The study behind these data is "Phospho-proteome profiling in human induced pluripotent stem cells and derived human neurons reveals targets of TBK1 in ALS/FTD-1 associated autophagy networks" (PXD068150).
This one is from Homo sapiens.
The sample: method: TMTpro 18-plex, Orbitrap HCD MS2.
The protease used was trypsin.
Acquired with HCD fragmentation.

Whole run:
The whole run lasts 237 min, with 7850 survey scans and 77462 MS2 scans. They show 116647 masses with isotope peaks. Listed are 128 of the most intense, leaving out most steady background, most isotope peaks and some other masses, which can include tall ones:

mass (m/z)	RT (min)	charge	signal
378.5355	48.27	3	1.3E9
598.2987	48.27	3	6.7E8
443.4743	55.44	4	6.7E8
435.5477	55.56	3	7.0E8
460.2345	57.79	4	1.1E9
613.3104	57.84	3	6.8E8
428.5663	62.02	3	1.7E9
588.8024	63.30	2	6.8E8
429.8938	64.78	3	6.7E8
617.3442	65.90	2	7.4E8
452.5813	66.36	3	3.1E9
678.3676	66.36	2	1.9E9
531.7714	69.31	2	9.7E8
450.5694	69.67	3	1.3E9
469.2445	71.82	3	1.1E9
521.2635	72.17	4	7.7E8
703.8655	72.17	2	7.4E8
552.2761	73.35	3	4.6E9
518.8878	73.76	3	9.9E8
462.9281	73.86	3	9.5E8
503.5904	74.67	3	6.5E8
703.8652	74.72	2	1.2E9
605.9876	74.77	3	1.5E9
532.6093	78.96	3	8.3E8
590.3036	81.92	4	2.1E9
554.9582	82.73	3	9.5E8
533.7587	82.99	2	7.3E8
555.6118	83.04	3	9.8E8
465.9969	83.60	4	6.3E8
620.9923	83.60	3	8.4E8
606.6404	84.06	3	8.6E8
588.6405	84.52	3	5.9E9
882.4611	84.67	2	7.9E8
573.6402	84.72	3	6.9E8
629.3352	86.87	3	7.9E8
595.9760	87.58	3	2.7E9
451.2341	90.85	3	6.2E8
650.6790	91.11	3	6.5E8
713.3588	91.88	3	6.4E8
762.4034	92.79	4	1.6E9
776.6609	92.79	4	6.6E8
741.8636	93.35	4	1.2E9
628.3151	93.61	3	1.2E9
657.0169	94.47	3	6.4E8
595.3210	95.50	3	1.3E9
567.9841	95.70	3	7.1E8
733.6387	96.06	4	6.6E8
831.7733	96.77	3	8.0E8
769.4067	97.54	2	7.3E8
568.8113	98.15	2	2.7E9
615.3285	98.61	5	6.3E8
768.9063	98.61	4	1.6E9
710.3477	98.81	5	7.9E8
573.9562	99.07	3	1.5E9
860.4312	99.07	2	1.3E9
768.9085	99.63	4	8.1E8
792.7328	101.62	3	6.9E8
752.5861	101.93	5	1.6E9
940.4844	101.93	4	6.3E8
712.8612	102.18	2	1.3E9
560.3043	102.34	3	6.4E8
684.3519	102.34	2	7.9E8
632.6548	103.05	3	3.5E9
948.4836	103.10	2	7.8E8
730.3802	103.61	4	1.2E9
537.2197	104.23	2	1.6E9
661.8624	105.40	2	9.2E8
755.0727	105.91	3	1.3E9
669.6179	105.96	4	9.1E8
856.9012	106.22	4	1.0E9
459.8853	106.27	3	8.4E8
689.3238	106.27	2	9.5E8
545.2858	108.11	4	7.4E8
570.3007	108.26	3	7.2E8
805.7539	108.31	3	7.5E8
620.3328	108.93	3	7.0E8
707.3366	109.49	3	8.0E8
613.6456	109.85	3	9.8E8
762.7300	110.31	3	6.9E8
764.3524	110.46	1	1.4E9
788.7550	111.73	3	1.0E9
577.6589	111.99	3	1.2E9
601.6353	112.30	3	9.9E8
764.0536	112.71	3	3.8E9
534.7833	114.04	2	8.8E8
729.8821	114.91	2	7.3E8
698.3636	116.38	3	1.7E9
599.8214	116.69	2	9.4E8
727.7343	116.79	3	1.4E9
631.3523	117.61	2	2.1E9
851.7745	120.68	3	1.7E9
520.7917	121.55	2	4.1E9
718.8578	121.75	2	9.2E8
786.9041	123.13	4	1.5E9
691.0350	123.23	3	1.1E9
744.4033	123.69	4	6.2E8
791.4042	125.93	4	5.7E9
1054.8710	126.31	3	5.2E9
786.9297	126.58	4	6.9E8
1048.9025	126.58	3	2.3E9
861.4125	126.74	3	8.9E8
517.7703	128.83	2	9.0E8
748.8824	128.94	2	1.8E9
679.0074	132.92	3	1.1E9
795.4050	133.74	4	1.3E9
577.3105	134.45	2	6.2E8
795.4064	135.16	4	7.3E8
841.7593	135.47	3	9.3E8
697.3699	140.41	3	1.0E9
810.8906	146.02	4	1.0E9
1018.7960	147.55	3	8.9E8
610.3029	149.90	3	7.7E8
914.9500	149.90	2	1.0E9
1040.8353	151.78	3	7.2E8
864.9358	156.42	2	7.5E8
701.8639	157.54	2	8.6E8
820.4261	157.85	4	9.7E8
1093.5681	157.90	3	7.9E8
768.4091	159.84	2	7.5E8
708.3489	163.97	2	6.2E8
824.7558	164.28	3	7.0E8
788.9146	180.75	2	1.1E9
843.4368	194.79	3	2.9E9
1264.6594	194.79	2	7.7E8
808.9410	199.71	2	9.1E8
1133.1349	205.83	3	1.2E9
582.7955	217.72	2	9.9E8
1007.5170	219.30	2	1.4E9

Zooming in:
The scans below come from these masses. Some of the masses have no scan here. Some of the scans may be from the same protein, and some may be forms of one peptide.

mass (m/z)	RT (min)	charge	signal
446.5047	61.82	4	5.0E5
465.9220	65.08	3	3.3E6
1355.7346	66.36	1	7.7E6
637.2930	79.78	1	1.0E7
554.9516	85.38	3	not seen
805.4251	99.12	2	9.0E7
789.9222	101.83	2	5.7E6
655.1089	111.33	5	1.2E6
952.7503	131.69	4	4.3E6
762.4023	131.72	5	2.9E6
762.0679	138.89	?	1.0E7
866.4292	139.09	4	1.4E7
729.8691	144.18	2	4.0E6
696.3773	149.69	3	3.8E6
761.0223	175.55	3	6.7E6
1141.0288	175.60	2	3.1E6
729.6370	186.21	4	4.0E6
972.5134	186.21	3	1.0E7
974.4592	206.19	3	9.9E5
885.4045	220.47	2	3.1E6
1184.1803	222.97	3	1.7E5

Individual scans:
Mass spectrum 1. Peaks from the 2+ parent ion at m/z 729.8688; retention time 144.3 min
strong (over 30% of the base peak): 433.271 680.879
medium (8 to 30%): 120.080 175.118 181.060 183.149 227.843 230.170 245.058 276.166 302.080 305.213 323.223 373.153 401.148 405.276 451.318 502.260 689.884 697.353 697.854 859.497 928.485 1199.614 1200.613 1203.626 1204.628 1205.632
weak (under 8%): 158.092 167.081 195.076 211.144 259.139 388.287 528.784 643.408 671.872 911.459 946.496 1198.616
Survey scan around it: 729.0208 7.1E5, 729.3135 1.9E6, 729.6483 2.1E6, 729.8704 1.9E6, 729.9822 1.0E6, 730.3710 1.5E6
Explained peaks:
- 175.118: y1+
- 276.166: y2+
- 502.260: y4+
- 433.271: b1+
- 643.408: b3+
- 158.092: y1-NH3+
- 259.139: y2-NH3+
- 928.485: y8-H3PO4+
- 859.497: b5-H3PO4+
- 405.276: a1+
- 680.879: precursor-H3PO4++
- 183.149: int PL-CO
- 211.144: int PL
- 120.080: immonium F
- 305.213: cleaved tag
Sequences that fit: {"(+304.21)-QPLFS(+79.97)PETR": 0.99}

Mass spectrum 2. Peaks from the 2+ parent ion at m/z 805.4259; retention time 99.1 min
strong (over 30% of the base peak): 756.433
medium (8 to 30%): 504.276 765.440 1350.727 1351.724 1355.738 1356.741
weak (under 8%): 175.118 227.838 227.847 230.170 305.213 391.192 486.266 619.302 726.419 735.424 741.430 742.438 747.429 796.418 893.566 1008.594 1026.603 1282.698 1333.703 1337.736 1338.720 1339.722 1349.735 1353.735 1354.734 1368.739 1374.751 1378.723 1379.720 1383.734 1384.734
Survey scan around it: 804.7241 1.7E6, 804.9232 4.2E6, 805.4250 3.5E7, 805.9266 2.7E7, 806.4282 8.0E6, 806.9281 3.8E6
Explained peaks:
- 175.118: y1+
- 391.192: y3+
- 504.276: y4+
- 619.302: y5+
- 486.266: y4-H2O+
- 893.566: b3-H3PO4+
- 1008.594: b4-H3PO4+
- 1337.736: b7-H3PO4+
- 756.433: precursor-H3PO4++
- 796.418: precursor-H2O++
- 305.213: cleaved tag
Sequences that fit: {"(+304.21)-S(+79.97)K(+304.21)SDLSER": 0.50, "(+304.21)-SK(+304.21)S(+79.97)DLSER": 0.50}
The site of the modification is ambiguous.

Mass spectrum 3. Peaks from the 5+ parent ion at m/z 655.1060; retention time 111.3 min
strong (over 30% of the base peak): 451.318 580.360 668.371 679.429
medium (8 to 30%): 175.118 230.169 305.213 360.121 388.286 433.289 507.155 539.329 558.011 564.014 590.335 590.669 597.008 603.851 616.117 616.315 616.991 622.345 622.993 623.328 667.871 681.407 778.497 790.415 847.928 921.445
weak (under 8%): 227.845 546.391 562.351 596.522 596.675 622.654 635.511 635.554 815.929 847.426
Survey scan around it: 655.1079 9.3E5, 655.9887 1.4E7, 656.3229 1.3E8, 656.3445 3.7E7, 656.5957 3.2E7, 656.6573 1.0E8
Explained peaks: no assignments
Sequences that fit: unassigned

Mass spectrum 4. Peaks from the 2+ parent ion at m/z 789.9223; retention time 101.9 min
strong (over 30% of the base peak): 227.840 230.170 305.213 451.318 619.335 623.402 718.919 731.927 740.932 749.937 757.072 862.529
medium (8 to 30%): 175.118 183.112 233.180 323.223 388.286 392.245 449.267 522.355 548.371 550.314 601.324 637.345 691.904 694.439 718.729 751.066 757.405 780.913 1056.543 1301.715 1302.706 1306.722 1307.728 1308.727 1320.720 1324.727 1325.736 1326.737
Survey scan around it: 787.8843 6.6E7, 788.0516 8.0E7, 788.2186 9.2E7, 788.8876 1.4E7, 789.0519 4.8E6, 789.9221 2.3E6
Explained peaks:
- 451.318: y1+
- 522.355: y2+
- 623.402: y3+
- 694.439: y4+
- 862.529: y6+
- 392.245: b1+
- 449.267: b2+
- 550.314: b3+
- 619.335: b4-H3PO4+
- 740.932: precursor-H3PO4++
- 780.913: precursor-H2O++
- 305.213: cleaved tag
Sequences that fit: {"(+304.21)-SGTS(+79.97)PAATAK(+304.21)": 0.99}

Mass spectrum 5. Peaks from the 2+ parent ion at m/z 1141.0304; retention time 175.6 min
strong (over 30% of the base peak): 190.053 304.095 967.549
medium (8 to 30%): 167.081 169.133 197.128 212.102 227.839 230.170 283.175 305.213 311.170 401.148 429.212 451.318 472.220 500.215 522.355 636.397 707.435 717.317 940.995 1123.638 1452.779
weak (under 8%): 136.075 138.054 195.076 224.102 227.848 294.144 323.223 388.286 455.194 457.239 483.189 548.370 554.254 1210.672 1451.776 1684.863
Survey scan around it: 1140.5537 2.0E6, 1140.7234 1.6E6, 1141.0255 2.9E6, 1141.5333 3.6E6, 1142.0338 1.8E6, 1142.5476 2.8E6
Explained peaks:
- 451.318: y1+
- 522.355: y2+
- 636.397: y3+
- 707.435: y4+
- 967.549: y6+
- 1123.638: y8+
- 1210.672: y9+
- 1451.776: y12+
- 190.053: b1+
- 304.095: b2+
- 401.148: b3+
- 500.215: b4+
- 483.189: b4-NH3+
- 472.220: a4+
- 169.133: int PV-CO
- 197.128: int PV
- 212.102: int NP
- 311.170: int NPV
- 136.075: immonium Y
- 305.213: cleaved tag
Sequences that fit: {"(+42.01)-M(+15.99)NPVYS(+79.97)PGSSGVPYANAK(+304.21)": 0.95}

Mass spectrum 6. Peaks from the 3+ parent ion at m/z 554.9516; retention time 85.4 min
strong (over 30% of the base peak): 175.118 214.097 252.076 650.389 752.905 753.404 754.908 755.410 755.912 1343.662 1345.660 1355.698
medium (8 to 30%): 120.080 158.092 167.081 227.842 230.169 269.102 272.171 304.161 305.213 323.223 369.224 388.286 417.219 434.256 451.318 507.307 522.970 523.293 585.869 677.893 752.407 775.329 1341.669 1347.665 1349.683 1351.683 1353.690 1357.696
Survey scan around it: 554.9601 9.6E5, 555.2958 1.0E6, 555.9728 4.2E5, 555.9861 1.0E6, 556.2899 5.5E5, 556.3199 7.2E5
Explained peaks: no assignments
Sequences that fit: no confident match

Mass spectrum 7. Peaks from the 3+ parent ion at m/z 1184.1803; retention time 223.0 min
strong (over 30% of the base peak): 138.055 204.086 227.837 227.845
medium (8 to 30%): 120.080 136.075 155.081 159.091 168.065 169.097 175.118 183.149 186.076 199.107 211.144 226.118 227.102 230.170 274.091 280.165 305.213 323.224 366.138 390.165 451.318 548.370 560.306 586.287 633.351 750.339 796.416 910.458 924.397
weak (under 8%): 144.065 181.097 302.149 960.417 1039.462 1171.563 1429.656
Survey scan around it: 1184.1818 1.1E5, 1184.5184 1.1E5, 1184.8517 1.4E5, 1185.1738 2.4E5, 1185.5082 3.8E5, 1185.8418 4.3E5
Explained peaks:
- 302.149: y2+
- 633.351: b3+
- 796.416: b4+
- 910.458: b5+
- 1171.563: b7+
- 1429.656: b10+
- 960.417: y9-H3PO4+
- 120.080: immonium F
- 136.075: immonium Y
- 159.091: immonium W
- 305.213: cleaved tag
Sequences that fit: {"(+304.21)-EAQYNNFSGNS(+79.97)LPEYPTVPSYPGS(+79.97)GQWP": 0.30, "(+304.21)-EAQYNNFSGNS(+79.97)LPEYPTVPS(+79.97)YPGSGQWP": 0.25, "(+304.21)-EAQYNNFS(+79.97)GNSLPEYPTVPSYPGS(+79.97)GQWP": 0.05, "(+304.21)-EAQYNNFS(+79.97)GNSLPEYPTVPS(+79.97)YPGSGQWP": 0.05}
The site of the modification is ambiguous.

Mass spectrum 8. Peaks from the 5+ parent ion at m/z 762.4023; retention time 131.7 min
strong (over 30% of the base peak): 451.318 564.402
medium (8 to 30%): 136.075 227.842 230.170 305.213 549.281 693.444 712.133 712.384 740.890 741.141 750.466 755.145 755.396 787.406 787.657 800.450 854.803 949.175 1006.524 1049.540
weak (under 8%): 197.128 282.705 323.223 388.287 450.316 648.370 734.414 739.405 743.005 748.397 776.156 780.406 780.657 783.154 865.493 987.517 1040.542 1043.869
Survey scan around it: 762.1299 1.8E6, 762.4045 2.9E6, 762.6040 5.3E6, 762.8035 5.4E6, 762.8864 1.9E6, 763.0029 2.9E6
Explained peaks:
- 451.318: y1+
- 564.402: y2+
- 282.705: y2++
- 693.444: y3+
- 750.466: y4+
- 865.493: y5+
- 549.281: b2+
- 800.450: b12+++
- 854.803: b13+++
- 1049.540: y7-H3PO4+
- 197.128: int PV
- 136.075: immonium Y
- 305.213: cleaved tag
Sequences that fit: {"(+304.21)-EDK(+304.21)PK(+304.21)PVRDEYEYVS(+79.97)DDGELK(+304.21)": 0.85}

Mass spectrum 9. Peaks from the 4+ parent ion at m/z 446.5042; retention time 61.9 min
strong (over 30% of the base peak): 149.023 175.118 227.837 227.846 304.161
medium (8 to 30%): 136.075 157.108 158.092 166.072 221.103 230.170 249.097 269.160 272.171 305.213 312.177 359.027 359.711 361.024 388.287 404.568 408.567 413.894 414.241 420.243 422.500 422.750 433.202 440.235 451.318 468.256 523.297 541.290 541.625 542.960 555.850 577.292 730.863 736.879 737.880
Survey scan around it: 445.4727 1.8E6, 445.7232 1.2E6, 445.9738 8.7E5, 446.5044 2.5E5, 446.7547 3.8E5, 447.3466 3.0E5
Explained peaks:
- 175.118: y1+
- 304.161: y2+
- 433.202: y3+
- 157.108: y1-H2O+
- 158.092: y1-NH3+
- 305.213: cleaved tag
Sequences that fit: {"(+304.21)-RQAEK(+304.21)EEER": 0.90}

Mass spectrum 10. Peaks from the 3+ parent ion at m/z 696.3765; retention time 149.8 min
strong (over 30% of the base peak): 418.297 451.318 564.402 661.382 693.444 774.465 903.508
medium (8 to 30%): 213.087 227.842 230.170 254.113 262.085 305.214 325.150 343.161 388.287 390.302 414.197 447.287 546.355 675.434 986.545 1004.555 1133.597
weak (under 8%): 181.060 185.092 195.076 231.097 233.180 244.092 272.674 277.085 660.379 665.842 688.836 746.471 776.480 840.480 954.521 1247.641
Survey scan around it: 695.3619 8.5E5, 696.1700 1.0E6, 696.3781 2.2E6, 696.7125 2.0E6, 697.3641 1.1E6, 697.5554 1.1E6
Explained peaks:
- 451.318: y1+
- 564.402: y2+
- 693.444: y3+
- 840.480: y4+
- 954.521: y5+
- 418.297: b1+
- 546.355: b2+
- 661.382: b3+
- 774.465: b4+
- 903.508: b5+
- 1004.555: b6+
- 1133.597: b7+
- 1247.641: b8+
- 675.434: y3-H2O+
- 776.480: y4-CH4SO+
- 986.545: b6-H2O+
- 390.302: a1+
- 746.471: a4+
- 213.087: int ET-H2O
- 231.097: int ET
- 244.092: int QD
- 262.085: int NM(+15.99)
- 277.085: int M(+15.99)E
- 305.214: cleaved tag
Sequences that fit: {"(+304.21)-IQDLETENM(+15.99)ELK(+304.21)": 0.99}

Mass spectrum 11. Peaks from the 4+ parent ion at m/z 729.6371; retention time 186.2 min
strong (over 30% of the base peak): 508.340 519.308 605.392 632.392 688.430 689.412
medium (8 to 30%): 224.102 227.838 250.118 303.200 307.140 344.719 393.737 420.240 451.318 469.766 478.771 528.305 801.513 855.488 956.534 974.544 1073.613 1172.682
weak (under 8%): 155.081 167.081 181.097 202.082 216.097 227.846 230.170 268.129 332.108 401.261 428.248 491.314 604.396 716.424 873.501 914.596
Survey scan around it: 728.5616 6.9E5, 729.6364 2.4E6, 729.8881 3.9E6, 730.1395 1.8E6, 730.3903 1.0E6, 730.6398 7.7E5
Explained peaks:
- 451.318: y1+
- 508.340: y2+
- 605.392: y3+
- 303.200: y3++
- 420.240: b1+
- 519.308: b2+
- 632.392: b3+
- 689.412: b4+
- 873.501: b6+
- 974.544: b7+
- 1073.613: b8+
- 1172.682: b9+
- 688.430: y4-H3PO4+
- 344.719: y4-H3PO4++
- 801.513: y5-H3PO4+
- 401.261: y5-H3PO4++
- 914.596: y6-H3PO4+
- 855.488: b6-H2O+
- 956.534: b7-H2O+
- 491.314: a2+
- 604.396: a3+
- 155.081: int GP
- 202.082: int NS
- 216.097: int SQ
- 332.108: int SDE
Sequences that fit: {"(+304.21)-DVLGPSTVVANSDESQLLT(+79.97)PGK(+304.21)": 0.99}

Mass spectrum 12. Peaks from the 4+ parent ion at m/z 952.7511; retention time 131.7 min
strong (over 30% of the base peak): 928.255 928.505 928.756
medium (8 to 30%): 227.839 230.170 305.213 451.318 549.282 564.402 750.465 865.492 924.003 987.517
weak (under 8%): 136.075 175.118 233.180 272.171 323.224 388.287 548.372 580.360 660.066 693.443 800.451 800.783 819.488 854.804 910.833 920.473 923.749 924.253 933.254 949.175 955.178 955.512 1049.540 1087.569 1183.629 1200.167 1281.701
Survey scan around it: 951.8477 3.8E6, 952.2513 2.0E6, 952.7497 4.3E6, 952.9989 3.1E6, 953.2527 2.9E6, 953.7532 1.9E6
Same neutral mass as scan 8, in a different charge state and at about the same time. The peaks in common include scan 8's b2+, b12+++, b13+++, y1+, y2+, y3+, y4+ and y5+.
Explained peaks:
- 451.318: y1+
- 564.402: y2+
- 693.443: y3+
- 750.465: y4+
- 865.492: y5+
- 549.282: b2+
- 660.066: b9+++
- 1200.167: b12++
- 800.451: b12+++
- 1281.701: b13++
- 854.804: b13+++
- 1049.540: y7-H3PO4+
- 928.255: precursor-H3PO4++++
- 136.075: immonium Y
- 305.213: cleaved tag
- 800.783: b12+++ M+1
- 928.505: precursor-H3PO4++++ M+1
- 928.756: precursor-H3PO4++++ M+2
Sequences that fit: {"(+304.21)-EDK(+304.21)PK(+304.21)PVRDEYEYVS(+79.97)DDGELK(+304.21)": 0.98}

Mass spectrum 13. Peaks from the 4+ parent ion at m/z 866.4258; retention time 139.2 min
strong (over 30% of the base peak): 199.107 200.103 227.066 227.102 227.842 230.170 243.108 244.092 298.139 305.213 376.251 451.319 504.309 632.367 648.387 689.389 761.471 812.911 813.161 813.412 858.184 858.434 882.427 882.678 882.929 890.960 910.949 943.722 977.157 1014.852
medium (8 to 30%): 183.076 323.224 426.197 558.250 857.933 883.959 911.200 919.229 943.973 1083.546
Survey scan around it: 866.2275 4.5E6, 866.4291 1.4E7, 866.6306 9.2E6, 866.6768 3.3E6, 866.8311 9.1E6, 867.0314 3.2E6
Explained peaks:
- 451.319: y1+
- 648.387: b3+
- 761.471: b4+
- 305.213: cleaved tag
Sequences that fit: {"(+304.21)-TIELM(+15.99)NTSVM(+15.99)EDQNEDES(+79.97)PK(+304.21)K(+304.21)": 0.30, "(+304.21)-TIELM(+15.99)NTS(+79.97)VM(+15.99)EDQNEDESPK(+304.21)K(+304.21)": 0.15, "(+304.21)-TIELM(+15.99)NT(+79.97)SVM(+15.99)EDQNEDESPK(+304.21)K(+304.21)": 0.10}
The site of the modification is ambiguous.

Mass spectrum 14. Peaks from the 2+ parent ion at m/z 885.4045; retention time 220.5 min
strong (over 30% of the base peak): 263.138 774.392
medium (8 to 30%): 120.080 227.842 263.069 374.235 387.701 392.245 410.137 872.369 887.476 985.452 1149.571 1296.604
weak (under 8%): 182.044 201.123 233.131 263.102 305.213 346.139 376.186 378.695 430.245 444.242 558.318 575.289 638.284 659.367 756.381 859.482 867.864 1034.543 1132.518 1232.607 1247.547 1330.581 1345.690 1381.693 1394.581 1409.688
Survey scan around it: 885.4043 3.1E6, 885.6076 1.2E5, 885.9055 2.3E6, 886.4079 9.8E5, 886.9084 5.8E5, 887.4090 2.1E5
Explained peaks:
- 263.138: y2+
- 638.284: y5+
- 392.245: b1+
- 872.369: b5+
- 985.452: b6+
- 1132.518: b7+
- 1247.547: b8+
- 1394.581: b9+
- 558.318: b3-H3PO4+
- 659.367: b4-H3PO4+
- 774.392: b5-H3PO4+
- 887.476: b6-H3PO4+
- 1034.543: b7-H3PO4+
- 1149.571: b8-H3PO4+
- 1296.604: b9-H3PO4+
- 1330.581: b9-CH4SO+
- 1409.688: b10-H3PO4+
- 263.069: int DM(+15.99)
- 263.102: int FD
- 376.186: int DIF
- 410.137: int FDM(+15.99)
- 120.080: immonium F
- 305.213: cleaved tag
Sequences that fit: {"(+304.21)-SPS(+79.97)TDIFDM(+15.99)IPF": 0.55, "(+304.21)-S(+79.97)PSTDIFDM(+15.99)IPF": 0.30, "(+304.21)-SPST(+79.97)DIFDM(+15.99)IPF": 0.10}
The site of the modification is ambiguous.

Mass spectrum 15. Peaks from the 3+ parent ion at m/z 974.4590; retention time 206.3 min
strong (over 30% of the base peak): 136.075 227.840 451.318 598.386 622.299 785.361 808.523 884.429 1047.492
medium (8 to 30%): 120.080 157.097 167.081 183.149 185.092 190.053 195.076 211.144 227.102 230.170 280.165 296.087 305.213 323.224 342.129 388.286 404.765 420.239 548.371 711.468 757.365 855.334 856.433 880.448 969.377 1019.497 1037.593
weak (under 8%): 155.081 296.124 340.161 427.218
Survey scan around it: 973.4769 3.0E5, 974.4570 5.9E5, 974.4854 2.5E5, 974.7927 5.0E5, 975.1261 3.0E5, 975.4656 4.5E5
Explained peaks:
- 451.318: y1+
- 598.386: y2+
- 711.468: y3+
- 808.523: y4+
- 404.765: y4++
- 1037.593: y6+
- 420.239: b1+
- 622.299: b3+
- 785.361: b4+
- 884.429: b5+
- 1047.492: b6+
- 757.365: a4+
- 856.433: a5+
- 1019.497: a6+
- 183.149: int PI-CO
- 211.144: int PI
- 120.080: immonium F
- 136.075: immonium Y
- 305.213: cleaved tag
Sequences that fit: {"(+304.21)-DSDYVYPS(+79.97)LESDEDNPIFK(+304.21)": 0.55, "(+304.21)-DSDYVYPSLES(+79.97)DEDNPIFK(+304.21)": 0.40}
The site of the modification is ambiguous.

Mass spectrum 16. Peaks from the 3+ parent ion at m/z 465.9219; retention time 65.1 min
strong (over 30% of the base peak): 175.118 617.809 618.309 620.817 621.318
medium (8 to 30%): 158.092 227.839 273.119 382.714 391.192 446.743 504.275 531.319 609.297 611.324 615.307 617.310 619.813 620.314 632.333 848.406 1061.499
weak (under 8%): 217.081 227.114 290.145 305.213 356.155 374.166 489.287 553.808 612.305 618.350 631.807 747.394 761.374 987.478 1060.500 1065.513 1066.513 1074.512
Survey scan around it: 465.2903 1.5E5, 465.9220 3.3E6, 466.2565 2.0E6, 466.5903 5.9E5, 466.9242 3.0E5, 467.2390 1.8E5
Explained peaks:
- 175.118: y1+
- 290.145: y2+
- 391.192: y3+
- 504.275: y4+
- 632.333: y5+
- 761.374: y6+
- 848.406: y7+
- 382.714: b4++
- 446.743: b5++
- 553.808: b7++
- 611.324: b8++
- 158.092: y1-NH3+
- 273.119: y2-NH3+
- 374.166: y3-NH3+
- 615.307: y5-NH3+
- 987.478: y8-NH3+
- 531.319: b2-NH3+
- 618.350: b3-NH3+
- 747.394: b4-NH3+
- 217.081: int SE
- 305.213: cleaved tag
Sequences that fit: {"(+304.21)-SRSEQLTDR": 0.99}

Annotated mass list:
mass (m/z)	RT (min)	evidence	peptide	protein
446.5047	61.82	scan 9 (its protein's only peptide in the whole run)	(+304.21)-RQAEK(+304.21)EEER	CLP1 (rests on one peptide)
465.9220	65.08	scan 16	(+304.21)-SRSEQLTDR	GPD2
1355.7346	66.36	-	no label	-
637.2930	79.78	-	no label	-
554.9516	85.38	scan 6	no label	-
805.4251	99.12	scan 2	(+304.21)-S(+79.97)K(+304.21)SDLSER (site uncertain)	FAM110A
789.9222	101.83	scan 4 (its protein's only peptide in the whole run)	(+304.21)-SGTS(+79.97)PAATAK(+304.21)	ZC3H3 (rests on one peptide)
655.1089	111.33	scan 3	no label	-
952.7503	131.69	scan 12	(+304.21)-EDK(+304.21)PK(+304.21)PVRDEYEYVS(+79.97)DDGELK(+304.21)	PHF2
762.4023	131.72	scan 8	(+304.21)-EDK(+304.21)PK(+304.21)PVRDEYEYVS(+79.97)DDGELK(+304.21)	PHF2
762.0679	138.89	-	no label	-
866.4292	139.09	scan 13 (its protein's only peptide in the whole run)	(+304.21)-TIELM(+15.99)NTSVM(+15.99)EDQNEDES(+79.97)PK(+304.21)K(+304.21) (only a guess)	FBXW11, if the peptide is right (rests on one peptide)
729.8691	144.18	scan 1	(+304.21)-QPLFS(+79.97)PETR	FAM110A
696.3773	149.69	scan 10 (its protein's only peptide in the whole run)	(+304.21)-IQDLETENM(+15.99)ELK(+304.21)	GULP1 (rests on one peptide)
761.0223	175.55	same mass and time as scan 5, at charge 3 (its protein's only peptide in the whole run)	(+42.01)-M(+15.99)NPVYS(+79.97)PGSSGVPYANAK(+304.21)	FAM168B (rests on one peptide)
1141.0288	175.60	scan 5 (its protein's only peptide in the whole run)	(+42.01)-M(+15.99)NPVYS(+79.97)PGSSGVPYANAK(+304.21)	FAM168B (rests on one peptide)
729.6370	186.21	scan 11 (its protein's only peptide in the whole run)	(+304.21)-DVLGPSTVVANSDESQLLT(+79.97)PGK(+304.21)	OSBPL8 (rests on one peptide)
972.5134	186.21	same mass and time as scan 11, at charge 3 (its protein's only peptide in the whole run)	(+304.21)-DVLGPSTVVANSDESQLLT(+79.97)PGK(+304.21)	OSBPL8 (rests on one peptide)
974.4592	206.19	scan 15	(+304.21)-DSDYVYPS(+79.97)LESDEDNPIFK(+304.21) (site uncertain)	PHF2
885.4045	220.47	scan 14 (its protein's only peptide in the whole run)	(+304.21)-SPS(+79.97)TDIFDM(+15.99)IPF (site uncertain)	GULP1 (rests on one peptide)
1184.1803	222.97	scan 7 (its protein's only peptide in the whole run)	(+304.21)-EAQYNNFSGNS(+79.97)LPEYPTVPSYPGS(+79.97)GQWP (only a guess)	SCAMP4, if the peptide is right (rests on one peptide)

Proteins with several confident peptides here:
- Scans 1 and 2: 2 peptides of Protein FAM110A (FAM110A, Q9BQ89). These scans cover residues 74-82 and 187-194 of its 295 residues.
- Scans 8, 12 and 15: 2 peptides of Lysine-specific demethylase PHF2 (PHF2, O75151). These scans cover residues 667-687 and 872-890 of its 1096 residues.
- Scans 10 and 14: 2 peptides of PTB domain-containing engulfment adapter protein 1 (GULP1, Q9UBP9). These scans cover residues 173-184 and 211-222 of its 304 residues.